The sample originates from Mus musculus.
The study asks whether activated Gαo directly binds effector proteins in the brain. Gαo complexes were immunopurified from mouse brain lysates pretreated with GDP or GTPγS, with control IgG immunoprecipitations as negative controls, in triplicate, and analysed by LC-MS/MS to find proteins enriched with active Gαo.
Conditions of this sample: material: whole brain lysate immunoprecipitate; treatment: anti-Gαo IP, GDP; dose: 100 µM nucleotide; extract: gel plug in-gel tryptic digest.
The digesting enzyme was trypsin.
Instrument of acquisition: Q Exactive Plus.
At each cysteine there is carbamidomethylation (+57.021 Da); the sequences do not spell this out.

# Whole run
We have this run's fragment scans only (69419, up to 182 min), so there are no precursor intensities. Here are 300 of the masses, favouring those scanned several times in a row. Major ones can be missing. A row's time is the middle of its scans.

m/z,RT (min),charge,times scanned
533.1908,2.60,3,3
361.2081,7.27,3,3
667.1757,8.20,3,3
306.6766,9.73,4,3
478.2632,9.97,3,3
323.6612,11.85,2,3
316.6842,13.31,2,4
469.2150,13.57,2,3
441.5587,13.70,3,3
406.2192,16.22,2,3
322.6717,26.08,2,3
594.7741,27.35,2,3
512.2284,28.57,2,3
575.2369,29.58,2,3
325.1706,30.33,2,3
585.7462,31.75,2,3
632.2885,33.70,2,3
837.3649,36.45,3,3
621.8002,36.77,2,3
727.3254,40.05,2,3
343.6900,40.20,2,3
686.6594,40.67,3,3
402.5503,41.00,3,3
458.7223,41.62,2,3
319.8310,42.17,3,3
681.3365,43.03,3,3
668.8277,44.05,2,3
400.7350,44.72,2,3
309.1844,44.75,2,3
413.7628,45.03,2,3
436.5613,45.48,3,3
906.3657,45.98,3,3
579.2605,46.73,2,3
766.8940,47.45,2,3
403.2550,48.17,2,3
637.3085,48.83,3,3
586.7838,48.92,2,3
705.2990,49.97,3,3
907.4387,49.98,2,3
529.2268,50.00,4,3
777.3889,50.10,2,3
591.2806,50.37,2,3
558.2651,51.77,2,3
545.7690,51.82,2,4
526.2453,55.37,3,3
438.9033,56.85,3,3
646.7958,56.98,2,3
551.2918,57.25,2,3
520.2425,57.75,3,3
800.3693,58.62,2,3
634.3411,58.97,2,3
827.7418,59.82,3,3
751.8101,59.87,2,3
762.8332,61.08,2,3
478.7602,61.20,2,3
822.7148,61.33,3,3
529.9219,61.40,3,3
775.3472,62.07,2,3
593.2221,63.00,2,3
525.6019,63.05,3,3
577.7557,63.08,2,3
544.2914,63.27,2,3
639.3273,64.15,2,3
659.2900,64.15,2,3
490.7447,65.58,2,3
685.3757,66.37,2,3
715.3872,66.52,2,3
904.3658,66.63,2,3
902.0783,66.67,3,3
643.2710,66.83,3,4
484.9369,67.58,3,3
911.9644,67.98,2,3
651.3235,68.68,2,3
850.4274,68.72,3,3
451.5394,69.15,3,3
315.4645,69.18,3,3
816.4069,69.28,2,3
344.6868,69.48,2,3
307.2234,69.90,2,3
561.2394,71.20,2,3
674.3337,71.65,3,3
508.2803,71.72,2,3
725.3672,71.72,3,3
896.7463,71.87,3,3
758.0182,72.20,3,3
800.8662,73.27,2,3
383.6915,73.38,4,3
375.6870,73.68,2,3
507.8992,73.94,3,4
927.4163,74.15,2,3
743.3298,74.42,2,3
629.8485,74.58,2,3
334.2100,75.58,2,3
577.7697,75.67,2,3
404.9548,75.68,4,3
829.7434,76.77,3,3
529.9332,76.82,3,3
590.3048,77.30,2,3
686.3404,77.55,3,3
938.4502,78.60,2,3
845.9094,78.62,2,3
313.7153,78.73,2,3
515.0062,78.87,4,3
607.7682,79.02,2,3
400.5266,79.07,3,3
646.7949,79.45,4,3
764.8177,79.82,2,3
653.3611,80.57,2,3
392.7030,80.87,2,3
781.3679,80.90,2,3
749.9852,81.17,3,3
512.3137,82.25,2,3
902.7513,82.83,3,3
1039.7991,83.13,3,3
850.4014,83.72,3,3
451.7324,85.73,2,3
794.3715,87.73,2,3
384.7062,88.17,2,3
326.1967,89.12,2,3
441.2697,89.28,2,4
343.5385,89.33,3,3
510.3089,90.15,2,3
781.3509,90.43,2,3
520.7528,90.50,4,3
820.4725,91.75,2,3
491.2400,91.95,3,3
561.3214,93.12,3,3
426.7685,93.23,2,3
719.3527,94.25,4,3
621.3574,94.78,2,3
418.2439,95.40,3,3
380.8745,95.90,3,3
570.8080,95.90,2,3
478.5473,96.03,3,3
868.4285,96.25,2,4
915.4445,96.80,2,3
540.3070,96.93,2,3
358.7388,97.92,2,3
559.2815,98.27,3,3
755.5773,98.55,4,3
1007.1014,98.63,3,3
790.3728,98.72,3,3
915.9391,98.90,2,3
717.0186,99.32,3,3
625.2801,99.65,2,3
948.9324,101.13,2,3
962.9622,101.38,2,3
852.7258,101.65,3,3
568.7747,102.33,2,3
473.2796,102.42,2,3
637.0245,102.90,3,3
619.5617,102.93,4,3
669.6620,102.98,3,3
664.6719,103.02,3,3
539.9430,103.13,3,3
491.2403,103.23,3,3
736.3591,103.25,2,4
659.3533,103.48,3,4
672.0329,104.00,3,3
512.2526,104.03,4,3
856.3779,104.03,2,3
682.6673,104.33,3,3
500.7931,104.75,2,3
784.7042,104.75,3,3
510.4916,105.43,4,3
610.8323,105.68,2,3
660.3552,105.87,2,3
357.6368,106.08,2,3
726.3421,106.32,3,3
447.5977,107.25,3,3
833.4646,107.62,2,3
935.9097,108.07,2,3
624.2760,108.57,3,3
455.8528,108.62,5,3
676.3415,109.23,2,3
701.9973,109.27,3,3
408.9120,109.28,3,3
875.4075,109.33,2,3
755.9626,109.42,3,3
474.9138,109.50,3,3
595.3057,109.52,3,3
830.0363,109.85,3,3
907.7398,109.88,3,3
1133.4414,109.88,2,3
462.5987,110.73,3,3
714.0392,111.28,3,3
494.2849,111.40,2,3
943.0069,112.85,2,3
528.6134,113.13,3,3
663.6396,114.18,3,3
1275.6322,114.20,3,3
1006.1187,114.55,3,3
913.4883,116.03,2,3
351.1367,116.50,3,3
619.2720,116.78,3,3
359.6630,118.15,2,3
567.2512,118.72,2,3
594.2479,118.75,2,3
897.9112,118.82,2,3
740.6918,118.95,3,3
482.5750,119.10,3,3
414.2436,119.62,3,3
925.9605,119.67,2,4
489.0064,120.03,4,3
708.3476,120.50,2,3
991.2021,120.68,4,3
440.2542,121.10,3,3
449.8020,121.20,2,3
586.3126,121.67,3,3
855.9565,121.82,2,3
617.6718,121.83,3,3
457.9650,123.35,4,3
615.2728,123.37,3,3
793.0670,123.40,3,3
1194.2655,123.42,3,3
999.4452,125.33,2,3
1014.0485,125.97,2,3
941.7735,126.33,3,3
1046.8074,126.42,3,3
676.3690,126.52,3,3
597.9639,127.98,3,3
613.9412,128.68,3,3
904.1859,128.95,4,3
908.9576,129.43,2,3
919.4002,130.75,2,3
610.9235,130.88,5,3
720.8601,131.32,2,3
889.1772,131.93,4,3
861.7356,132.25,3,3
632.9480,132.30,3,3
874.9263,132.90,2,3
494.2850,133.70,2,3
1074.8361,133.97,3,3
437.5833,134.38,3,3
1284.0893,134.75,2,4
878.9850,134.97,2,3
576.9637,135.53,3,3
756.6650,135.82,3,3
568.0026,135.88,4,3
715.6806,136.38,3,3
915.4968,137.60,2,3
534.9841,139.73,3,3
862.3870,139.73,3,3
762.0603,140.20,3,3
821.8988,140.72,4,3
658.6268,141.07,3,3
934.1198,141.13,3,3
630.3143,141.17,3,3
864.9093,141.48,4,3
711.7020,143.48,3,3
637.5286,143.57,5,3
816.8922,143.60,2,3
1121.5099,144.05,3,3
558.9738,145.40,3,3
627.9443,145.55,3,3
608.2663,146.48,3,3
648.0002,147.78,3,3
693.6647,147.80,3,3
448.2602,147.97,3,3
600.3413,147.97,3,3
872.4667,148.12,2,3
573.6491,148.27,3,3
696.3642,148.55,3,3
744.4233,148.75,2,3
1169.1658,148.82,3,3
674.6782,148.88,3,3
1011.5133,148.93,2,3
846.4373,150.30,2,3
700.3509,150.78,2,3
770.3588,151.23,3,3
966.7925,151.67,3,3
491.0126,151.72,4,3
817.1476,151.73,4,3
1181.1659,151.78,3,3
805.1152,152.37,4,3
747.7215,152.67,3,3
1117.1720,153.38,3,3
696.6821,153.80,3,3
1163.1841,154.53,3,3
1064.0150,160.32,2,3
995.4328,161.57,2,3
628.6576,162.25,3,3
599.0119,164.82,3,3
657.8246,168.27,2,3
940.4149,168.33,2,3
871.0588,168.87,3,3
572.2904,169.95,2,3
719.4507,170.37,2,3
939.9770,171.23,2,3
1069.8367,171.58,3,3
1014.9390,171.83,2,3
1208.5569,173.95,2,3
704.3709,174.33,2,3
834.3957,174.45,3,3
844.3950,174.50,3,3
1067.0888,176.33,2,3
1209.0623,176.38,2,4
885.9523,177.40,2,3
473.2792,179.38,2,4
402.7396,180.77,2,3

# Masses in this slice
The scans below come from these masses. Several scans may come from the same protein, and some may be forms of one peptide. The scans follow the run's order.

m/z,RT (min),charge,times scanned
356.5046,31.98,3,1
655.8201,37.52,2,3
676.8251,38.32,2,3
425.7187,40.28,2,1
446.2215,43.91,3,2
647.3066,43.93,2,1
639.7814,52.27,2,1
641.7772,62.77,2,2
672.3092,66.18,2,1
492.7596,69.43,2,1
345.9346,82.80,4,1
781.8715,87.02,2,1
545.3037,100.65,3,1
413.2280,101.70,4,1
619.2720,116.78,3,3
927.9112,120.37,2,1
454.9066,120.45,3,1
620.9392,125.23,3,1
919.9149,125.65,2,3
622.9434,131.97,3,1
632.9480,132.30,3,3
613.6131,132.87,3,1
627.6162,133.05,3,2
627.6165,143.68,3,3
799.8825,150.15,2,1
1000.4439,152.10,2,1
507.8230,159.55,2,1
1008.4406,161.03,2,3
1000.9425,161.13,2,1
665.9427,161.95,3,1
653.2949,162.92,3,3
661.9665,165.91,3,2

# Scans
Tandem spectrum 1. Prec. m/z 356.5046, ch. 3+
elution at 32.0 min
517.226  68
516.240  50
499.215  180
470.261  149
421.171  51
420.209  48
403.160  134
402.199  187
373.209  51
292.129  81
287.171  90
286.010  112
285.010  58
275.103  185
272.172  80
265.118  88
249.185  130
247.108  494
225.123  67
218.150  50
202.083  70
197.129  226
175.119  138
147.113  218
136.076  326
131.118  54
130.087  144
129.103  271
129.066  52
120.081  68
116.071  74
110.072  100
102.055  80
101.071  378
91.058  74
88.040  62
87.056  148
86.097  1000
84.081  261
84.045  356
Assigned peaks: 147.113 -> y1, 218.150 -> y2, 420.209 -> y4, 421.171 -> b3, 129.103 -> y1-H2O, 130.087 -> y1-NH3, 287.171 -> y3-H2O, 402.199 -> y4-H2O, 275.103 -> b2-H2O, 403.160 -> b3-H2O, 516.240 -> b4-H2O, 517.226 -> b4-NH3, 102.055 -> a1, 265.118 -> a2, 292.129 -> internal-YQ, 84.045 -> immonium E-H2O, 84.081 -> immonium K-NH3, 86.097 -> immonium L/I, 87.056 -> immonium N, 88.040 -> immonium D, 101.071 -> immonium Q, 136.076 -> immonium Y
Candidates:
  EYQLNDSAK (confidence 99%)

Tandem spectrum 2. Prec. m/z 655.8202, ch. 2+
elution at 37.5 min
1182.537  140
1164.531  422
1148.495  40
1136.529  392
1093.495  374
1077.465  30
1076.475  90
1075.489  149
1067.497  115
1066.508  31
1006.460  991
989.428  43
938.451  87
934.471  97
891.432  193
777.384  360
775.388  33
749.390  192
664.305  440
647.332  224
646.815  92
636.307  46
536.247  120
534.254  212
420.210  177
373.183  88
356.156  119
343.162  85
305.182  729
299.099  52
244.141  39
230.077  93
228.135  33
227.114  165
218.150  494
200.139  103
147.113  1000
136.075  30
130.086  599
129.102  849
Against scan 1, this peptide measures about 243.13 Da heavier. Shared peaks include that scan's y1, y2 and y4. Shifted by that mass: scan 1's b3 to 664.305 (b5 here).
Assigned peaks: 147.113 -> y1, 218.150 -> y2, 305.182 -> y3, 420.210 -> y4, 534.254 -> y5, 647.332 -> y6, 775.388 -> y7, 938.451 -> y8, 1067.497 -> y9, 244.141 -> b2, 373.183 -> b3, 536.247 -> b4, 664.305 -> b5, 777.384 -> b6, 891.432 -> b7, 1006.460 -> b8, 1093.495 -> b9, 1164.531 -> b10, 129.102 -> y1-H2O, 130.086 -> y1-NH3, 200.139 -> y2-H2O, 227.114 -> b2-NH3, 356.156 -> b3-NH3, 989.428 -> b8-NH3, 1075.489 -> b9-H2O, 1076.475 -> b9-NH3, 636.307 -> a5, 749.390 -> a6, 1136.529 -> a10, 646.815 -> p-H2O++, 228.135 -> internal-LN, 230.077 -> internal-ND, 343.162 -> internal-LND, 136.075 -> immonium Y
Candidates:
  SREYQLNDSAK (confidence 99%)

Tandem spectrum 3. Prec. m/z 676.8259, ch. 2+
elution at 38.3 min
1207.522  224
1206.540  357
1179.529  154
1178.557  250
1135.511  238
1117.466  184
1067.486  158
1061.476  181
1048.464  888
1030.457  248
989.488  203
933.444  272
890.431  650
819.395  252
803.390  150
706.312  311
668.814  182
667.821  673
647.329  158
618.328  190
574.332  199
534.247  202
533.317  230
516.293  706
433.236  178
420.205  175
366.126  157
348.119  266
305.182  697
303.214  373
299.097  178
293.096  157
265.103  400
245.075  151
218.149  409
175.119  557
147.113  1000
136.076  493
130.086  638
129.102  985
Compared with scan 2, this peptide measures about 42.01 Da heavier. Shared peaks include scan 2's y1, y2, y3, y4, y5, y6 and y9. Shifted by that mass: scan 2's b5 to 706.312, b6 to 819.395, b7 to 933.444, b8 to 1048.464, b9 to 1135.511.
Assigned peaks: 147.113 -> y1, 218.149 -> y2, 305.182 -> y3, 420.205 -> y4, 534.247 -> y5, 647.329 -> y6, 1067.486 -> y9, 706.312 -> b5, 819.395 -> b6, 933.444 -> b7, 1048.464 -> b8, 1135.511 -> b9, 1206.540 -> b10, 129.102 -> y1-H2O, 130.086 -> y1-NH3, 1030.457 -> b8-H2O, 667.821 -> p-H2O++, 136.076 -> immonium Y
Candidates:
  (ac)-SREYQLNDSAK (confidence 55%)
  anything else (confidence 45%)

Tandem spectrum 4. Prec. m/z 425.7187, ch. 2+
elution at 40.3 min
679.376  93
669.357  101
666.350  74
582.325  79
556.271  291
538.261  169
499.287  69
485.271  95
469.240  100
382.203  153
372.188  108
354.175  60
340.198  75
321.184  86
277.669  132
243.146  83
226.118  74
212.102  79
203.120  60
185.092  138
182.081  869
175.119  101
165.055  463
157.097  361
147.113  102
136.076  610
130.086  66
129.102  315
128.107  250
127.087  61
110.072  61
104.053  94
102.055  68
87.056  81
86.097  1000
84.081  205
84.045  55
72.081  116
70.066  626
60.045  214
Assigned peaks: 182.081 -> y1, 666.350 -> y5, 382.203 -> y6++, 185.092 -> b2, 556.271 -> b5, 669.357 -> b6, 538.261 -> b5-H2O, 60.045 -> a1, 157.097 -> a2, 212.102 -> internal-PN, 243.146 -> internal-NK, 340.198 -> internal-PNK, 354.175 -> internal-NKE-H2O, 372.188 -> internal-NKE, 469.240 -> internal-PNKE, 485.271 -> internal-NKEI, 582.325 -> internal-PNKEI, 70.066 -> immonium P, 84.045 -> immonium E-H2O, 84.081 -> immonium K-NH3, 86.097 -> immonium L/I, 87.056 -> immonium N, 102.055 -> immonium E, 136.076 -> immonium Y
Candidates:
  SPNKEIY (confidence 90%)

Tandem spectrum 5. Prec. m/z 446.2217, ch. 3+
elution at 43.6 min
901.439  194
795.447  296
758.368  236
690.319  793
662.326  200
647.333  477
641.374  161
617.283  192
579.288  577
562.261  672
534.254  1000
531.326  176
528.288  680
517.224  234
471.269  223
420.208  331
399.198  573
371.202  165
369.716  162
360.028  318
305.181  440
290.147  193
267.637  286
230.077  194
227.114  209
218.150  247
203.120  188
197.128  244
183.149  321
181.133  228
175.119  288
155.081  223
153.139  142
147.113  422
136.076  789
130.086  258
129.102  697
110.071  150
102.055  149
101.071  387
Relative to scan 2, the neutral mass is about 26.02 Da heavier. The peaks in common include that scan's y1, y2, y3, y4, y5 and y6. Moved by the same mass: scan 2's b3 to 399.198, b4 to 562.261, b5 to 690.319.
Assigned peaks: 147.113 -> y1, 218.150 -> y2, 305.181 -> y3, 420.208 -> y4, 534.254 -> y5, 647.333 -> y6, 399.198 -> b3, 562.261 -> b4, 690.319 -> b5, 129.102 -> y1-H2O, 130.086 -> y1-NH3, 517.224 -> y5-NH3, 758.368 -> y7-NH3, 371.202 -> a3, 662.326 -> a5, 230.077 -> internal-ND, 101.071 -> immonium Q, 102.055 -> immonium E, 136.076 -> immonium Y
Candidates:
  (+26)-SREYQLNDSAK (confidence 85%)
  anything else (confidence 15%)

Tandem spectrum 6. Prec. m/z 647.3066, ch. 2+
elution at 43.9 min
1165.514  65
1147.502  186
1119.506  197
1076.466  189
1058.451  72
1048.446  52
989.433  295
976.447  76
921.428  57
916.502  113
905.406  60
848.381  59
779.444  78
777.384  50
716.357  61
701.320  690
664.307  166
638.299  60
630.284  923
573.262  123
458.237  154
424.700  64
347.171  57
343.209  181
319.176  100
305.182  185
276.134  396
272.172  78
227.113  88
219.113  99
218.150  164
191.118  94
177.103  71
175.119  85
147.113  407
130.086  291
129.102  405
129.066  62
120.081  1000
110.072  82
Against scan 2, the neutral mass is about 17.03 Da lighter. The peaks in common include scan 2's b5, b6, y1, y2 and y3. Shifted by that mass: that scan's b8 to 989.433, b9 to 1076.466, b10 to 1147.502, y8 to 921.428.
Assigned peaks: 147.113 -> y1, 218.150 -> y2, 305.182 -> y3, 921.428 -> y8, 664.307 -> b5, 777.384 -> b6, 989.433 -> b8, 1076.466 -> b9, 1147.502 -> b10, 129.102 -> y1-H2O, 130.086 -> y1-NH3, 227.113 -> b2-NH3, 1058.451 -> b9-H2O, 1119.506 -> a10, 638.299 -> p-H2O++
Candidates:
  SREYQLN(-nh3)DSAK (confidence 75%)
  anything else (confidence 25%)

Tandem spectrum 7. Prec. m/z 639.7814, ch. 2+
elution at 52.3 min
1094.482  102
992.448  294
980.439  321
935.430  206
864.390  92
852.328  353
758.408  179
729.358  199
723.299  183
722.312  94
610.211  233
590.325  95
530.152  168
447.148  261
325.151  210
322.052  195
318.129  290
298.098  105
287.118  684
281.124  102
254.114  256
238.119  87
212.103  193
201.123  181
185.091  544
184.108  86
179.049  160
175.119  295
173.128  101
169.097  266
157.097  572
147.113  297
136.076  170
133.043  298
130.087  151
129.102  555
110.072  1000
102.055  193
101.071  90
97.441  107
Compared with scan 4, the neutral mass is about 428.13 Da heavier. The peaks in common include that scan's b2. Moved by the same mass: that scan's y1 to 610.211 (y4 here), y5 to 1094.482 (y8 here).
Assigned peaks: 287.118 -> y2, 447.148 -> y3, 610.211 -> y4, 723.299 -> y5, 852.328 -> y6, 980.439 -> y7, 1094.482 -> y8, 185.091 -> b2, 992.448 -> b8, 281.124 -> b3-H2O, 157.097 -> a2, 184.108 -> internal-PN-CO, 212.103 -> internal-PN, 298.098 -> internal-CH, 102.055 -> immonium E, 110.072 -> immonium H, 133.043 -> immonium C(cam), 136.076 -> immonium Y
Candidates:
  SPNKEIYCHM (confidence 99%)

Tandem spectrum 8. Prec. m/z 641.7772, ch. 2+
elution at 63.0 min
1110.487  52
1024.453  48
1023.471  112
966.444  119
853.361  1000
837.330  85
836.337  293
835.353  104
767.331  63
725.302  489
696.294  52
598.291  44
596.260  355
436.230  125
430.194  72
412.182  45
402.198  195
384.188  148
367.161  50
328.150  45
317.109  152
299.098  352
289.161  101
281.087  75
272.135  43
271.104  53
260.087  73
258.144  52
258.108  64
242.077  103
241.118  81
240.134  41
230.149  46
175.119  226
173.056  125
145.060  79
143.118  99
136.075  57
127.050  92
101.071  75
Assigned peaks: 175.119 -> y1, 289.161 -> y2, 436.230 -> y3, 596.260 -> y4, 725.302 -> y5, 853.361 -> y6, 966.444 -> y7, 1023.471 -> y8, 173.056 -> b2, 260.087 -> b3, 317.109 -> b4, 430.194 -> b5, 272.135 -> y2-NH3, 835.353 -> y6-H2O, 836.337 -> y6-NH3, 242.077 -> b3-H2O, 299.098 -> b4-H2O, 412.182 -> b5-H2O, 145.060 -> a2, 402.198 -> a5, 240.134 -> internal-SGI-H2O, 258.108 -> internal-QE, 258.144 -> internal-SGI, 101.071 -> immonium Q
Candidates:
  GDSGIQECFNR (confidence 99%)

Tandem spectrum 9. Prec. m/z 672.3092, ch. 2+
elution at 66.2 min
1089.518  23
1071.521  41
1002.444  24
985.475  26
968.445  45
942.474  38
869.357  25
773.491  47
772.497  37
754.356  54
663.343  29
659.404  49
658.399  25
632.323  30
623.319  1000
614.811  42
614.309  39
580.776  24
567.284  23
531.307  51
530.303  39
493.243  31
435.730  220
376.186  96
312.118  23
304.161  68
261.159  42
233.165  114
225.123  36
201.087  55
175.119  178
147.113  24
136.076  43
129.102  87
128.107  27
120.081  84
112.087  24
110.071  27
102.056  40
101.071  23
Assigned peaks: 175.119 -> y1, 304.161 -> y2, 869.357 -> y7, 261.159 -> b2, 376.186 -> b3, 435.730 -> y8-H3PO4++, 985.475 -> y9-H3PO4, 493.243 -> y9-H3PO4++, 942.474 -> b9-H3PO4, 1071.521 -> b10-H3PO4, 233.165 -> a2, 623.319 -> p-H3PO4++, 101.071 -> immonium Q, 102.056 -> immonium E, 112.087 -> immonium R-NH3, 120.081 -> immonium F
Candidates:
  LFDVGGQRS(ph)ER (confidence 95%)

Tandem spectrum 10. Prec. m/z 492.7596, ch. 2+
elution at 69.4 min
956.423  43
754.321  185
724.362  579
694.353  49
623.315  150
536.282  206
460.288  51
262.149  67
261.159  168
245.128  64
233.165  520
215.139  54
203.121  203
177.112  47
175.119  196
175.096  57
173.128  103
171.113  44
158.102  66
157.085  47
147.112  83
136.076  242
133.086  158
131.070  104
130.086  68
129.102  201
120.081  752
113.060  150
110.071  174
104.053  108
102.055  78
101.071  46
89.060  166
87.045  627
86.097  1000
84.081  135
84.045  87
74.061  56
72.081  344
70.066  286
Assigned peaks: 175.119 -> y1, 536.282 -> y4, 623.315 -> y5, 724.362 -> y6, 261.159 -> b2, 233.165 -> a2, 215.139 -> internal-LT, 70.066 -> immonium P, 74.061 -> immonium T, 86.097 -> immonium L/I, 120.081 -> immonium F, 136.076 -> immonium Y
Candidates:
  FLTSPTYR (confidence 98%)

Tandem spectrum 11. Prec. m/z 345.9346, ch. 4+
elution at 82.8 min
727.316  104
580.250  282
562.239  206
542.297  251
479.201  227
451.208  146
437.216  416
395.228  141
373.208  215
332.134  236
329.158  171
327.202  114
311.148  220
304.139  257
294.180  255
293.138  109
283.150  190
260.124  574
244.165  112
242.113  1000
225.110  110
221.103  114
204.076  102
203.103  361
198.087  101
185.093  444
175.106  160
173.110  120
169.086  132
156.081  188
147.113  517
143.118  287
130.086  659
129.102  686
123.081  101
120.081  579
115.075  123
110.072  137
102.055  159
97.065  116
Assigned peaks: 147.113 -> y1, 294.180 -> y2, 395.228 -> y3, 542.297 -> y4, 203.103 -> b2, 260.124 -> b3, 373.208 -> b4, 129.102 -> y1-H2O, 130.086 -> y1-NH3, 185.093 -> b2-H2O, 242.113 -> b3-H2O, 175.106 -> a2, 102.055 -> immonium E, 110.072 -> immonium H, 120.081 -> immonium F
Candidates:
  TTGIVETHFTFK (confidence 99%)

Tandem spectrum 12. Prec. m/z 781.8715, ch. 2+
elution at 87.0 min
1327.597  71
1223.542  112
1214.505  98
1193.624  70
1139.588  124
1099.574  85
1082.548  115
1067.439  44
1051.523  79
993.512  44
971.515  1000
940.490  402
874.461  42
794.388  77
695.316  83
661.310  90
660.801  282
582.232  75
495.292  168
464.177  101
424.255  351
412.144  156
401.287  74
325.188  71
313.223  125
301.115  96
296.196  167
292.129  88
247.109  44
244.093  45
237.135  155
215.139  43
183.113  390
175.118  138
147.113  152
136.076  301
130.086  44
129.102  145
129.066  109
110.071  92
Assigned peaks: 175.118 -> y1, 401.287 -> y3, 874.461 -> y7, 971.515 -> y8, 1099.574 -> y9, 129.066 -> b2, 301.115 -> b4, 464.177 -> b5, 1082.548 -> y9-NH3, 244.093 -> internal-AGD, 136.076 -> immonium Y
Candidates:
  GAGDYQPTEQDILR (confidence 99%)

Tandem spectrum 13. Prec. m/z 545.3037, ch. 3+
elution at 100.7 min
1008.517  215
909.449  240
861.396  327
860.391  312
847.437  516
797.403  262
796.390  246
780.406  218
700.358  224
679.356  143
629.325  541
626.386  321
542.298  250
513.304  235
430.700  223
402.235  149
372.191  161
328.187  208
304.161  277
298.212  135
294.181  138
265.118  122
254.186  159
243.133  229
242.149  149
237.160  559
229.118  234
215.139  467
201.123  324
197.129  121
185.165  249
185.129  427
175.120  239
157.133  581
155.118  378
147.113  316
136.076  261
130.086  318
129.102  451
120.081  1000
Against scan 11, this peptide measures about 253.18 Da heavier. Recurring here: that scan's y1, y2 and y4. Shifted by that mass: that scan's b3 to 513.304 (b5 here), b4 to 626.386 (b6 here).
Assigned peaks: 147.113 -> y1, 294.181 -> y2, 542.298 -> y4, 679.356 -> y5, 780.406 -> y6, 909.449 -> y7, 1008.517 -> y8, 254.186 -> b2, 513.304 -> b5, 626.386 -> b6, 129.102 -> y1-H2O, 130.086 -> y1-NH3, 237.160 -> b2-NH3, 120.081 -> immonium F
Candidates:
  (+26)-VKTTGIVETHFTFK (confidence 85%)
  anything else (confidence 15%)

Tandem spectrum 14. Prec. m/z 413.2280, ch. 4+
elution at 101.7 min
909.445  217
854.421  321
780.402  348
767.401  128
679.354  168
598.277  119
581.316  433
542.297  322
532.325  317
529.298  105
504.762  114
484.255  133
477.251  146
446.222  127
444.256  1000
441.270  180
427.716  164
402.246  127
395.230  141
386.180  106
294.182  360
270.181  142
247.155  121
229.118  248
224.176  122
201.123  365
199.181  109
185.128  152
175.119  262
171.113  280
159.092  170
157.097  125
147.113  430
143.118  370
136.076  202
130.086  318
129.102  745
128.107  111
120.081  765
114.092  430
Relative to scan 13, this peptide measures about 15.99 Da heavier. Recurring here: scan 13's y1, y2, y4, y5, y6 and y7. Moved by the same mass: that scan's b2 to 270.181, b5 to 529.298.
Assigned peaks: 147.113 -> y1, 294.182 -> y2, 395.230 -> y3, 542.297 -> y4, 679.354 -> y5, 780.402 -> y6, 909.445 -> y7, 504.762 -> y8++, 270.181 -> b2, 529.298 -> b5, 129.102 -> y1-H2O, 130.086 -> y1-NH3, 446.222 -> y7-H2O++, 114.092 -> a1, 386.180 -> internal-THF, 120.081 -> immonium F
Candidates:
  (ac)-VKTTGIVETHFTFK (confidence 80%)
  anything else (confidence 20%)

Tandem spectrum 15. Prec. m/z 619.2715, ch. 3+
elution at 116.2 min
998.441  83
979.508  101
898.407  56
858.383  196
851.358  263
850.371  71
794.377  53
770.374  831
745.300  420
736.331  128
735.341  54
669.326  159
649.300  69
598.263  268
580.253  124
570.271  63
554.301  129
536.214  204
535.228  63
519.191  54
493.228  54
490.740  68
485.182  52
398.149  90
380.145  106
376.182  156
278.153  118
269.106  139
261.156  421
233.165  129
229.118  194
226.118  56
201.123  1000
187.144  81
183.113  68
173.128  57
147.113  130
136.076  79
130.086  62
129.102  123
Assigned peaks: 147.113 -> y1, 261.156 -> y2, 376.182 -> y3, 536.214 -> y4, 649.300 -> y5, 736.331 -> y6, 851.358 -> y7, 269.106 -> b2, 398.149 -> b3, 485.182 -> b4, 598.263 -> b5, 745.300 -> b6, 858.383 -> b7, 129.102 -> y1-H2O, 130.086 -> y1-NH3, 519.191 -> y4-NH3, 380.145 -> b3-H2O, 580.253 -> b5-H2O, 570.271 -> a5, 173.128 -> internal-SL-CO, 183.113 -> internal-SL-H2O, 201.123 -> internal-SL
Candidates:
  MHESLM(ox)LFDSICN(deam)NK (confidence 85%)
  MHESLM(ox)LFDSICNN(deam)K (confidence 15%)

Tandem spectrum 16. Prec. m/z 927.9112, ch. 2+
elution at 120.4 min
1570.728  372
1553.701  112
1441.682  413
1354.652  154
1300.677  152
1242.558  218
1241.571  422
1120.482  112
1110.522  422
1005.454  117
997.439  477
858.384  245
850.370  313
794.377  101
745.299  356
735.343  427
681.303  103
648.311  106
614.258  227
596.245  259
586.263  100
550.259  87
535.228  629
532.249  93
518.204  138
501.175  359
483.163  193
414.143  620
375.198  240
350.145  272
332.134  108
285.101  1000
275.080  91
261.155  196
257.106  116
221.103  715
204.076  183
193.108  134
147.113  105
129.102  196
Against scan 15, the neutral mass is about 0.98 Da lighter. Recurring here: scan 15's b6, b7, y1 and y2. Moved by the same mass: scan 15's y3 to 375.198, y4 to 535.228, y5 to 648.311, y6 to 735.343, y7 to 850.370.
Assigned peaks: 147.113 -> y1, 261.155 -> y2, 375.198 -> y3, 535.228 -> y4, 648.311 -> y5, 735.343 -> y6, 850.370 -> y7, 997.439 -> y8, 1110.522 -> y9, 1241.571 -> y10, 1354.652 -> y11, 1441.682 -> y12, 1570.728 -> y13, 285.101 -> b2, 414.143 -> b3, 501.175 -> b4, 614.258 -> b5, 745.299 -> b6, 858.384 -> b7, 1005.454 -> b8, 1120.482 -> b9, 129.102 -> y1-H2O, 518.204 -> y4-NH3, 1553.701 -> y13-NH3, 221.103 -> b2-CH4SO, 350.145 -> b3-CH4SO, 483.163 -> b4-H2O, 550.259 -> b5-CH4SO, 596.245 -> b5-H2O, 681.303 -> b6-CH4SO, 257.106 -> a2, 586.263 -> a5, 275.080 -> internal-CN
Candidates:
  M(ox)HESLMLFDSICNNK (confidence 99%)

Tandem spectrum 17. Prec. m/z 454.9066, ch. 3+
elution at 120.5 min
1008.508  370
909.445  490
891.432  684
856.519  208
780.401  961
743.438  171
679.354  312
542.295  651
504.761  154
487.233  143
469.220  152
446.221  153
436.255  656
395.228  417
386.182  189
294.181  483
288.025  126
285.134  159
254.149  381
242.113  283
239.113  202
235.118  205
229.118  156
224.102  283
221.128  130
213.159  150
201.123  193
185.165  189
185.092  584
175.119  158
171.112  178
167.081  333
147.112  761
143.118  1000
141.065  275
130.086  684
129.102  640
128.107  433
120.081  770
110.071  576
Assigned peaks: 147.112 -> y1, 294.181 -> y2, 395.228 -> y3, 542.295 -> y4, 679.354 -> y5, 780.401 -> y6, 909.445 -> y7, 1008.508 -> y8, 504.761 -> y8++, 185.092 -> b2, 242.113 -> b3, 129.102 -> y1-H2O, 130.086 -> y1-NH3, 891.432 -> y7-H2O, 446.221 -> y7-H2O++, 167.081 -> b2-H2O, 224.102 -> b3-H2O, 436.255 -> b5-H2O, 141.065 -> internal-T(-h2o)G, 143.118 -> internal-GI-CO, 171.112 -> internal-GI, 185.165 -> internal-IV-CO, 201.123 -> internal-VE-CO, 213.159 -> internal-IV, 229.118 -> internal-VE, 239.113 -> internal-TH, 254.149 -> internal-T(-h2o)GI, 285.134 -> internal-HF, 386.182 -> internal-THF, 110.071 -> immonium H, 120.081 -> immonium F
Candidates:
  TT(-h2o)GIVETHFTFK (confidence 45%)
  T(-h2o)TGIVETHFTFK (confidence 45%)

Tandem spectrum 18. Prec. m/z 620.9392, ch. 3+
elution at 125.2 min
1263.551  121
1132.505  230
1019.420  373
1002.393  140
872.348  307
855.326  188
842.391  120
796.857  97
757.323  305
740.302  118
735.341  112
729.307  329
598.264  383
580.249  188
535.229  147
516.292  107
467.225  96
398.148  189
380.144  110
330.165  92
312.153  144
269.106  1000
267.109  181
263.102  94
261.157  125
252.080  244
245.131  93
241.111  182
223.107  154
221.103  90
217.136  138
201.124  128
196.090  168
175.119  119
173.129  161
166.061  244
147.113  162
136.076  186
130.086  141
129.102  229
Relative to scan 16, this peptide measures about 5.99 Da heavier. Shared peaks include that scan's y1, y2, y4 and y6.
Assigned peaks: 147.113 -> y1, 261.157 -> y2, 535.229 -> y4, 735.341 -> y6, 872.348 -> y7, 1019.420 -> y8, 1132.505 -> y9, 1263.551 -> y10, 796.857 -> y13++, 269.106 -> b2, 398.148 -> b3, 598.264 -> b5, 729.307 -> b6, 842.391 -> b7, 129.102 -> y1-H2O, 130.086 -> y1-NH3, 855.326 -> y7-NH3, 1002.393 -> y8-NH3, 580.249 -> b5-H2O, 241.111 -> a2, 173.129 -> internal-SL-CO, 201.124 -> internal-SL, 217.136 -> internal-LM-CO, 245.131 -> internal-LM, 267.109 -> internal-HE, 312.153 -> internal-ESL-H2O, 330.165 -> internal-ESL, 467.225 -> internal-HESL
Candidates:
  MHESLMLFDSICNNK with a sodium ion in place of a proton (+21.982 Da) (unlocalised) (confidence 90%)

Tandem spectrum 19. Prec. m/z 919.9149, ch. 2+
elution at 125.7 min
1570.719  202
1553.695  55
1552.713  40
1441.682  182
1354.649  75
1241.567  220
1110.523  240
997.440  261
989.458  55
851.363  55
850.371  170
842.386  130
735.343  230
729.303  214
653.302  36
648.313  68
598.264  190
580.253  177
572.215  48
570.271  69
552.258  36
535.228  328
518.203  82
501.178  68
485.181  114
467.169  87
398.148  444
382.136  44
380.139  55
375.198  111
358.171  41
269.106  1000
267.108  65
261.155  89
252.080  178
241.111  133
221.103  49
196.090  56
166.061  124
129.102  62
Against scan 16, this peptide measures about 15.99 Da lighter. Shared peaks include scan 16's y6, y7, y8, y9, y10, y11, y12 and y13. Shifted by that mass: scan 16's b2 to 269.106, b3 to 398.148, b4 to 485.181, b5 to 598.264, b6 to 729.303.
Assigned peaks: 261.155 -> y2, 375.198 -> y3, 535.228 -> y4, 648.313 -> y5, 735.343 -> y6, 850.371 -> y7, 997.440 -> y8, 1110.523 -> y9, 1241.567 -> y10, 1354.649 -> y11, 1441.682 -> y12, 1570.719 -> y13, 269.106 -> b2, 398.148 -> b3, 485.181 -> b4, 598.264 -> b5, 729.303 -> b6, 842.386 -> b7, 989.458 -> b8, 129.102 -> y1-H2O, 358.171 -> y3-NH3, 518.203 -> y4-NH3, 1552.713 -> y13-H2O, 1553.695 -> y13-NH3, 380.139 -> b3-H2O, 467.169 -> b4-H2O, 580.253 -> b5-H2O, 241.111 -> a2, 570.271 -> a5, 267.108 -> internal-HE
Candidates:
  MHESLMLFDSICNNK (confidence 99%)

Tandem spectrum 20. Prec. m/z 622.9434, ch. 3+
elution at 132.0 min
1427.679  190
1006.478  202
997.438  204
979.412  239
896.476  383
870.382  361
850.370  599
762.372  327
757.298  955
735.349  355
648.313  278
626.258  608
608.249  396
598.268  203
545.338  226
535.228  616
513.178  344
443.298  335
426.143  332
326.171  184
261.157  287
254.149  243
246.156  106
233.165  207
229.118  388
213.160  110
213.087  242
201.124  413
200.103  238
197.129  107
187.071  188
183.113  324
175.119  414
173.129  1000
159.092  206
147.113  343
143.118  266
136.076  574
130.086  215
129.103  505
Against scan 19, this peptide measures about 27.99 Da heavier. The peaks in common include that scan's y2, y4, y5, y6, y7 and y8. Moved by the same mass: scan 19's b3 to 426.143, b4 to 513.178, b5 to 626.258, b6 to 757.298, b7 to 870.382.
Assigned peaks: 147.113 -> y1, 261.157 -> y2, 535.228 -> y4, 648.313 -> y5, 735.349 -> y6, 850.370 -> y7, 997.438 -> y8, 426.143 -> b3, 513.178 -> b4, 626.258 -> b5, 757.298 -> b6, 870.382 -> b7, 129.103 -> y1-H2O, 130.086 -> y1-NH3, 608.249 -> b5-H2O, 598.268 -> a5, 173.129 -> internal-SL-CO, 183.113 -> internal-SL-H2O, 201.124 -> internal-SL
Candidates:
  (fo)-MHESLMLFDSICNNK (confidence 90%)

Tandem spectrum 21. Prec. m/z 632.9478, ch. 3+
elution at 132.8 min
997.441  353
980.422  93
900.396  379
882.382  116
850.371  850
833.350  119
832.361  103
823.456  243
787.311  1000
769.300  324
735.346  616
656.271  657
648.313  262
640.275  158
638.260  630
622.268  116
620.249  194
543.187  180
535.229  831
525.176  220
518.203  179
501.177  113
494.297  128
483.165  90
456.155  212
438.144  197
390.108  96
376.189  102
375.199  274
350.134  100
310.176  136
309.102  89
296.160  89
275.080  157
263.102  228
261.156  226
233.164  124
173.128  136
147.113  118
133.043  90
Compared with scan 16, the neutral mass is about 42.01 Da heavier. Recurring here: that scan's y1, y2, y3, y4, y5, y6, y7 and y8. Shifted by that mass: that scan's b3 to 456.155, b4 to 543.187, b5 to 656.271, b6 to 787.311, b7 to 900.396.
Assigned peaks: 147.113 -> y1, 261.156 -> y2, 375.199 -> y3, 535.229 -> y4, 648.313 -> y5, 735.346 -> y6, 850.371 -> y7, 997.441 -> y8, 456.155 -> b3, 543.187 -> b4, 656.271 -> b5, 787.311 -> b6, 900.396 -> b7, 518.203 -> y4-NH3, 832.361 -> y7-H2O, 833.350 -> y7-NH3, 980.422 -> y8-NH3, 309.102 -> b2-H2O, 438.144 -> b3-H2O, 525.176 -> b4-H2O, 638.260 -> b5-H2O, 769.300 -> b6-H2O, 882.382 -> b7-H2O, 263.102 -> internal-FD, 275.080 -> internal-CN, 350.134 -> internal-FDS, 376.189 -> internal-LFD, 133.043 -> immonium C(cam)
Candidates:
  (ac)-M(ox)HESLMLFDSICNNK (confidence 90%)

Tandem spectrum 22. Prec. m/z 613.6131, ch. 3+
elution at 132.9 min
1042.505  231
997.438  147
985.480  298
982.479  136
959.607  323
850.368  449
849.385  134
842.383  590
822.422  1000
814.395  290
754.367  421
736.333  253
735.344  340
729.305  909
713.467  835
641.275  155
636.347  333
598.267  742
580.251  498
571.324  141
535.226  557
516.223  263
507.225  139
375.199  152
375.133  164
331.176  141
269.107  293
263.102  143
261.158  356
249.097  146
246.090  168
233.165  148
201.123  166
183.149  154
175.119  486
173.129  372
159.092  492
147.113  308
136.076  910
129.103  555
The same neutral mass as scan 19, in a different charge state, but 7 min later. Shared peaks include that scan's b6, b7, y2, y3, y4, y6, y7 and y8.
Assigned peaks: 147.113 -> y1, 261.158 -> y2, 375.199 -> y3, 535.226 -> y4, 735.344 -> y6, 850.368 -> y7, 997.438 -> y8, 269.107 -> b2, 598.267 -> b5, 729.305 -> b6, 842.383 -> b7, 129.103 -> y1-H2O, 580.251 -> b5-H2O, 814.395 -> a7, 507.225 -> internal-MLFD
Candidates:
  MHESLMLFDSICNNK (confidence 99%)

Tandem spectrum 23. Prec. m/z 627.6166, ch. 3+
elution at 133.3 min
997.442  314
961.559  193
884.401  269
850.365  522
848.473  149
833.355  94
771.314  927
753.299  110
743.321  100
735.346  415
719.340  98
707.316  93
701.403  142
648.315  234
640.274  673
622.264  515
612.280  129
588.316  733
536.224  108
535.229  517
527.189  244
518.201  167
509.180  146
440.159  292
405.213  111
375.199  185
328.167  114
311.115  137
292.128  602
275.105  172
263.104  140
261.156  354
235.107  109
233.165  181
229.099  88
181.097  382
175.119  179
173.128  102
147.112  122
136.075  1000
Against scan 16, this peptide measures about 26.02 Da heavier. The peaks in common include scan 16's y1, y2, y3, y4, y5, y6, y7 and y8. Moved by the same mass: that scan's b2 to 311.115, b3 to 440.159, b4 to 527.189, b5 to 640.274, b6 to 771.314.
Assigned peaks: 147.112 -> y1, 261.156 -> y2, 375.199 -> y3, 535.229 -> y4, 648.315 -> y5, 735.346 -> y6, 850.365 -> y7, 997.442 -> y8, 311.115 -> b2, 440.159 -> b3, 527.189 -> b4, 640.274 -> b5, 771.314 -> b6, 884.401 -> b7, 518.201 -> y4-NH3, 833.355 -> y7-NH3, 612.280 -> y10-H2O++, 509.180 -> b4-H2O, 622.264 -> b5-H2O, 707.316 -> b6-CH4SO, 753.299 -> b6-H2O, 743.321 -> a6, 235.107 -> internal-FD-CO, 263.104 -> internal-FD
Candidates:
  (+26)-M(ox)HESLMLFDSICNNK (confidence 85%)
  anything else (confidence 15%)

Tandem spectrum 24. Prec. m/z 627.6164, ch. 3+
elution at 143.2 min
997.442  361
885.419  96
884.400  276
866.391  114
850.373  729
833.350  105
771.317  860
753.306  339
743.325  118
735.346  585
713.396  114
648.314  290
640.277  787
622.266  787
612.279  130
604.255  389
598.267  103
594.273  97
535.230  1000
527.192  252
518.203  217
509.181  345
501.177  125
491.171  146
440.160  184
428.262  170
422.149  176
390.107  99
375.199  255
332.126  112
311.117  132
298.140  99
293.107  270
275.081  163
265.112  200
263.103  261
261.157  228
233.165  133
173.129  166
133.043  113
The same precursor as scan 23, but 10 min later. Recurring here: that scan's b7, y2, y3, y4, y5, y6, y7 and y8.
Assigned peaks: 261.157 -> y2, 375.199 -> y3, 535.230 -> y4, 648.314 -> y5, 735.346 -> y6, 850.373 -> y7, 997.442 -> y8, 311.117 -> b2, 440.160 -> b3, 527.192 -> b4, 640.277 -> b5, 771.317 -> b6, 884.400 -> b7, 518.203 -> y4-NH3, 833.350 -> y7-NH3, 612.279 -> y10-H2O++, 293.107 -> b2-H2O, 422.149 -> b3-H2O, 509.181 -> b4-H2O, 622.266 -> b5-H2O, 753.306 -> b6-H2O, 866.391 -> b7-H2O, 743.325 -> a6, 263.103 -> internal-FD, 275.081 -> internal-CN, 133.043 -> immonium C(cam)
Candidates:
  (+26)-M(ox)HESLMLFDSICNNK (confidence 85%)
  anything else (confidence 15%)

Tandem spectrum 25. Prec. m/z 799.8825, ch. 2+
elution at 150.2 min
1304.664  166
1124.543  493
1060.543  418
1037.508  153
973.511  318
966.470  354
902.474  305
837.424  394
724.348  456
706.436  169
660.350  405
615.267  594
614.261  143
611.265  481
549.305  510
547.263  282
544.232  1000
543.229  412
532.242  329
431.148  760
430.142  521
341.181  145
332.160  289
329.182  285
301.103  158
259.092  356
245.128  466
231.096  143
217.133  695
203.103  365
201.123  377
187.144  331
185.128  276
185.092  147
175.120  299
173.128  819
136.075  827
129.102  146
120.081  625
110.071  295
Assigned peaks: 175.120 -> y1, 611.265 -> y5, 724.348 -> y6, 837.424 -> y7, 966.470 -> y8, 1037.508 -> y9, 1124.543 -> y10, 231.096 -> b2, 547.263 -> y5-CH4SO, 660.350 -> y6-CH4SO, 902.474 -> y8-CH4SO, 973.511 -> y9-CH4SO, 1060.543 -> y10-CH4SO, 1304.664 -> y12-CH4SO, 544.232 -> b5-H2O, 615.267 -> b6-H2O, 203.103 -> a2, 332.160 -> internal-PFS, 532.242 -> internal-PFSAE, 120.081 -> immonium F
Candidates:
  TEPFSAELLSAM(ox)MR (confidence 50%)
  TEPFSAELLSAMM(ox)R (confidence 45%)

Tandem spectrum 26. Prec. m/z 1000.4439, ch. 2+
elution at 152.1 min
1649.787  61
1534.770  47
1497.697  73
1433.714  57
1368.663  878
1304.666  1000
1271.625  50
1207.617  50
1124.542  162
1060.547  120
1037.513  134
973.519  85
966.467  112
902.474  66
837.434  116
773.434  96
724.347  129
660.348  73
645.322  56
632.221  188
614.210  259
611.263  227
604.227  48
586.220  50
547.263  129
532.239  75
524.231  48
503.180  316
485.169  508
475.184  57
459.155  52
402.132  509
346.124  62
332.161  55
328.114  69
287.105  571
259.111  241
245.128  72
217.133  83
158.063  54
Assigned peaks: 524.231 -> y4, 611.263 -> y5, 724.347 -> y6, 837.434 -> y7, 966.467 -> y8, 1037.513 -> y9, 1124.542 -> y10, 1368.663 -> y12, 1497.697 -> y13, 158.063 -> b1, 287.105 -> b2, 402.132 -> b3, 503.180 -> b4, 632.221 -> b5, 547.263 -> y5-CH4SO, 660.348 -> y6-CH4SO, 773.434 -> y7-CH4SO, 902.474 -> y8-CH4SO, 973.519 -> y9-CH4SO, 1060.547 -> y10-CH4SO, 1207.617 -> y11-CH4SO, 1304.666 -> y12-CH4SO, 1433.714 -> y13-CH4SO, 1649.787 -> y15-CH4SO, 485.169 -> b4-H2O, 614.210 -> b5-H2O, 259.111 -> a2, 475.184 -> a4, 604.227 -> a5, 217.133 -> internal-PF-CO, 245.128 -> internal-PF, 328.114 -> internal-EDT-H2O, 332.161 -> internal-PFS, 346.124 -> internal-EDT, 532.239 -> internal-PFSAE, 645.322 -> internal-PFSAEL
Candidates:
  (+26)-MEDTEPFSAELLSAMM(ox)R (confidence 45%)
  (+26)-MEDTEPFSAELLSAM(ox)MR (confidence 45%)

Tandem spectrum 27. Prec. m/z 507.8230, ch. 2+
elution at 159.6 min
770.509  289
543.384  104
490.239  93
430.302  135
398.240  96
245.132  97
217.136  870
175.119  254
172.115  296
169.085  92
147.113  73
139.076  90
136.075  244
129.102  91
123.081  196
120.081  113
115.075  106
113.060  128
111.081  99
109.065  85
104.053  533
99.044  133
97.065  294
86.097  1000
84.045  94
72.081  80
Assigned peaks: 147.113 -> y1, 430.302 -> y4, 543.384 -> y5, 770.509 -> y7, 245.132 -> b2, 129.102 -> y1-H2O, 217.136 -> a2, 398.240 -> internal-NLLG, 86.097 -> immonium L/I, 104.053 -> immonium M
Candidates:
  MLNLLGILK (confidence 80%)
  anything else (confidence 20%)

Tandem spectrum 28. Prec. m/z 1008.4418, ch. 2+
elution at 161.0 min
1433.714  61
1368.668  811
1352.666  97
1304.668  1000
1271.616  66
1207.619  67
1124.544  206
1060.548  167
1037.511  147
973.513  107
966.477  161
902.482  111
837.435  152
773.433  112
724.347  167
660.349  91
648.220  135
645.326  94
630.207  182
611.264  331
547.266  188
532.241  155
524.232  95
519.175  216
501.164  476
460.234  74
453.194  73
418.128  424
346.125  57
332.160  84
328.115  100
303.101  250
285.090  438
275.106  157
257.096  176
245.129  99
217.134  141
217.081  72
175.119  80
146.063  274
Assigned peaks: 175.119 -> y1, 453.194 -> y3, 524.232 -> y4, 611.264 -> y5, 724.347 -> y6, 837.435 -> y7, 966.477 -> y8, 1037.511 -> y9, 1124.544 -> y10, 1271.616 -> y11, 1368.668 -> y12, 303.101 -> b2, 418.128 -> b3, 519.175 -> b4, 648.220 -> b5, 460.234 -> y4-CH4SO, 547.266 -> y5-CH4SO, 660.349 -> y6-CH4SO, 773.433 -> y7-CH4SO, 902.482 -> y8-CH4SO, 973.513 -> y9-CH4SO, 1060.548 -> y10-CH4SO, 1207.619 -> y11-CH4SO, 1304.668 -> y12-CH4SO, 1433.714 -> y13-CH4SO, 285.090 -> b2-H2O, 501.164 -> b4-H2O, 630.207 -> b5-H2O, 146.063 -> a1, 275.106 -> a2, 217.081 -> internal-DT, 217.134 -> internal-PF-CO, 245.129 -> internal-PF, 328.115 -> internal-EDT-H2O, 332.160 -> internal-PFS, 346.125 -> internal-EDT, 532.241 -> internal-PFSAE, 645.326 -> internal-PFSAEL
Candidates:
  (ac)-MEDTEPFSAELLSAMM(ox)R (confidence 50%)
  (ac)-MEDTEPFSAELLSAM(ox)MR (confidence 40%)

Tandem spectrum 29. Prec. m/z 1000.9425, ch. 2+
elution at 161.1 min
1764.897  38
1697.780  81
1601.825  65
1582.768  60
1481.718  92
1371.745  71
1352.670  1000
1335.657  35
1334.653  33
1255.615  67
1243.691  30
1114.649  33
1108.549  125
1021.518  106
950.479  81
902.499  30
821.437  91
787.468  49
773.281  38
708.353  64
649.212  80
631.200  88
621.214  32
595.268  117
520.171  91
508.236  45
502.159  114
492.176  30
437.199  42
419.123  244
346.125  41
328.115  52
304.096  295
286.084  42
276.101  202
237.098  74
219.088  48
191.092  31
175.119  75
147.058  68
Assigned peaks: 175.119 -> y1, 437.199 -> y3, 508.236 -> y4, 595.268 -> y5, 708.353 -> y6, 821.437 -> y7, 950.479 -> y8, 1021.518 -> y9, 1108.549 -> y10, 1255.615 -> y11, 1352.670 -> y12, 1481.718 -> y13, 1582.768 -> y14, 1697.780 -> y15, 304.096 -> b2, 419.123 -> b3, 520.171 -> b4, 649.212 -> b5, 1334.653 -> y12-H2O, 286.084 -> b2-H2O, 502.159 -> b4-H2O, 631.200 -> b5-H2O, 147.058 -> a1, 276.101 -> a2, 492.176 -> a4, 621.214 -> a5, 328.115 -> internal-EDT-H2O, 346.125 -> internal-EDT, 1335.657 -> y12-H2O isotope
Candidates:
  (carb)-MEDTEPFSAELLSAMMR (confidence 80%)
  anything else (confidence 20%)

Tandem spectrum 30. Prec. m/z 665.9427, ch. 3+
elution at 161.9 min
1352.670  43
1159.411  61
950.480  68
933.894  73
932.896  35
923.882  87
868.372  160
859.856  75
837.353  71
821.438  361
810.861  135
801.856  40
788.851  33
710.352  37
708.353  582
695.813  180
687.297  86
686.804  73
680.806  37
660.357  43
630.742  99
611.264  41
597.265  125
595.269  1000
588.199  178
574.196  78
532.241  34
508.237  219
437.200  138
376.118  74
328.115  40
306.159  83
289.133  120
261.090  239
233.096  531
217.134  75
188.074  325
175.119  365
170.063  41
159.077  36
Assigned peaks: 175.119 -> y1, 306.159 -> y2, 437.200 -> y3, 508.237 -> y4, 595.269 -> y5, 708.353 -> y6, 821.438 -> y7, 950.480 -> y8, 1352.670 -> y12, 810.861 -> y14++, 868.372 -> y15++, 932.896 -> y16++, 261.090 -> b2, 376.118 -> b3, 289.133 -> y2-NH3, 801.856 -> y14-H2O++, 859.856 -> y15-NH3++, 923.882 -> y16-H2O++, 233.096 -> a2, 159.077 -> internal-SA, 532.241 -> internal-PFSAE
Candidates:
  MEDTEPFSAELLSAMMR with a calcium ion in place of two protons (+37.947 Da) (unlocalised) (confidence 90%)

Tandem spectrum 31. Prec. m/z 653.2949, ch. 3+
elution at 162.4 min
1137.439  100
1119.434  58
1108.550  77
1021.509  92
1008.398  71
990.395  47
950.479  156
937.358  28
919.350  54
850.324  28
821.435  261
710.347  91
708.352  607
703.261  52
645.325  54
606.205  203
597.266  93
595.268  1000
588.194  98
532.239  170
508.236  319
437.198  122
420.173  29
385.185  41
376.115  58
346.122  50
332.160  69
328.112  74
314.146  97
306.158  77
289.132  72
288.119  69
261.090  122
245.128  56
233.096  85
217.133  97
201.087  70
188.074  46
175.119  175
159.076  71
Relative to scan 30, the neutral mass is about 37.94 Da lighter. Recurring here: that scan's y1, y2, y3, y4, y5, y6, y7 and y8.
Assigned peaks: 175.119 -> y1, 306.158 -> y2, 437.198 -> y3, 508.236 -> y4, 595.268 -> y5, 708.352 -> y6, 821.435 -> y7, 950.479 -> y8, 1021.509 -> y9, 1108.550 -> y10, 261.090 -> b2, 376.115 -> b3, 606.205 -> b5, 703.261 -> b6, 850.324 -> b7, 937.358 -> b8, 1008.398 -> b9, 1137.439 -> b10, 289.132 -> y2-NH3, 420.173 -> y3-NH3, 588.194 -> b5-H2O, 919.350 -> b8-H2O, 1119.434 -> b10-H2O, 233.096 -> a2, 159.076 -> internal-SA, 201.087 -> internal-AE, 217.133 -> internal-PF-CO, 245.128 -> internal-PF, 288.119 -> internal-SAE, 328.112 -> internal-EDT-H2O, 332.160 -> internal-PFS, 346.122 -> internal-EDT, 532.239 -> internal-PFSAE, 645.325 -> internal-PFSAEL
Candidates:
  MEDTEPFSAELLSAMMR (confidence 99%)

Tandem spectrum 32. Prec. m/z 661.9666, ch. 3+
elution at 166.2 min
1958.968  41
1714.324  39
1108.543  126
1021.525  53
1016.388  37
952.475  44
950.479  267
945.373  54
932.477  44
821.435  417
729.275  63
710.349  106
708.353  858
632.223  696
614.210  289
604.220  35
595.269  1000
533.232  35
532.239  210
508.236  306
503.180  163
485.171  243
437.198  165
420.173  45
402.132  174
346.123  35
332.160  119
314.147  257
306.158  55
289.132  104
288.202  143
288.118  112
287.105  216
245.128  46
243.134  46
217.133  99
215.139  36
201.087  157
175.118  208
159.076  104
Relative to scan 31, this peptide measures about 26.02 Da heavier. The peaks in common include scan 31's y2, y3, y4, y5, y6, y7, y8 and y10. Shifted by that mass: scan 31's b2 to 287.105, b3 to 402.132, b5 to 632.223, b6 to 729.275.
Assigned peaks: 175.118 -> y1, 306.158 -> y2, 437.198 -> y3, 508.236 -> y4, 595.269 -> y5, 708.353 -> y6, 821.435 -> y7, 950.479 -> y8, 1108.543 -> y10, 287.105 -> b2, 402.132 -> b3, 503.180 -> b4, 632.223 -> b5, 729.275 -> b6, 289.132 -> y2-NH3, 420.173 -> y3-NH3, 485.171 -> b4-H2O, 614.210 -> b5-H2O, 945.373 -> b8-H2O, 159.076 -> internal-SA, 201.087 -> internal-AE, 215.139 -> internal-EL-CO, 217.133 -> internal-PF-CO, 243.134 -> internal-EL, 245.128 -> internal-PF, 288.118 -> internal-SAE, 314.147 -> internal-PFS-H2O, 332.160 -> internal-PFS, 346.123 -> internal-EDT, 532.239 -> internal-PFSAE
Candidates:
  (+26)-MEDTEPFSAELLSAMMR (confidence 90%)

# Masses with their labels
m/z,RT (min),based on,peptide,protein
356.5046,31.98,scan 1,EYQLNDSAK,Gnao1
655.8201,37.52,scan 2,SREYQLNDSAK,Gnao1
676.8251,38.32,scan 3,(ac)-SREYQLNDSAK (uncertain),"Gnao1, if the peptide is right"
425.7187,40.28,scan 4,SPNKEIY,Gnao1
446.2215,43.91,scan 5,(+26)-SREYQLNDSAK,Gnao1
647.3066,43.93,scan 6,SREYQLN(-nh3)DSAK (uncertain),"Gnao1, if the peptide is right"
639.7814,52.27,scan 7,SPNKEIYCHM,Gnao1
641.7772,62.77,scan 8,GDSGIQECFNR,Gnao1
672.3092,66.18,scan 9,LFDVGGQRS(ph)ER,Gnao1
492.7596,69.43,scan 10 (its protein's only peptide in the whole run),FLTSPTYR,Rgs19 (rests on one peptide)
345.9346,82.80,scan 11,TTGIVETHFTFK,Gnao1 (or a close relative)
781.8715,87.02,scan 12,GAGDYQPTEQDILR,Gnao1
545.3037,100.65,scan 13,(+26)-VKTTGIVETHFTFK,Gnao1 (or a close relative)
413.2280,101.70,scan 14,(ac)-VKTTGIVETHFTFK (uncertain),"Gnao1 (or a close relative), if the peptide is right"
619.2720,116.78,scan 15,MHESLM(ox)LFDSICN(deam)NK (site uncertain),Gnao1
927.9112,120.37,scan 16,M(ox)HESLMLFDSICNNK,Gnao1
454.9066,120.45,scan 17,TT(-h2o)GIVETHFTFK (site uncertain),Gnao1 (or a close relative)
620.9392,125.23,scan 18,MHESLMLFDSICNNK with a sodium ion in place of a proton (+21.982 Da) (unlocalised),Gnao1
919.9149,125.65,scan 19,MHESLMLFDSICNNK,Gnao1
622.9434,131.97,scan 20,(fo)-MHESLMLFDSICNNK,Gnao1
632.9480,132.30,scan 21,(ac)-M(ox)HESLMLFDSICNNK,Gnao1
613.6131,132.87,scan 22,MHESLMLFDSICNNK,Gnao1
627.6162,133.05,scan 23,(+26)-M(ox)HESLMLFDSICNNK,Gnao1
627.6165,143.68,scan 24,(+26)-M(ox)HESLMLFDSICNNK,Gnao1
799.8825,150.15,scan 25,TEPFSAELLSAM(ox)MR (site uncertain),Gnao1
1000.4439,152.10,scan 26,(+26)-MEDTEPFSAELLSAMM(ox)R (site uncertain),Gnao1
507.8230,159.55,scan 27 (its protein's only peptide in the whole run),MLNLLGILK (uncertain),"Ift81, if the peptide is right (rests on one peptide)"
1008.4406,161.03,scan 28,(ac)-MEDTEPFSAELLSAMM(ox)R (site uncertain),Gnao1
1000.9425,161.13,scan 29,(carb)-MEDTEPFSAELLSAMMR (uncertain),"Gnao1, if the peptide is right"
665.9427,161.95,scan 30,MEDTEPFSAELLSAMMR with a calcium ion in place of two protons (+37.947 Da); the site is not settled,Gnao1
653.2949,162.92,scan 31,MEDTEPFSAELLSAMMR,Gnao1
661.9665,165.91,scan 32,(+26)-MEDTEPFSAELLSAMMR,Gnao1

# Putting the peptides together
- Scans 1, 2, 4, 5, 7, 8, 9, 11, 12, 13, 15, 16, 17, 18, 19, 20, 21, 22, 23, 24, 25, 26, 28, 30, 31 and 32: 12 peptides of Guanine nucleotide-binding protein G(o) subunit alpha (Gnao1, P18872). These scans cover residues 114-130, 133-154, 164-177, 180-193, 199-209, 244-258 and 314-323 of its 354 residues. 2 of the peptides could also come from a close relative. Scans 3, 6, 14 and 29 may belong here too.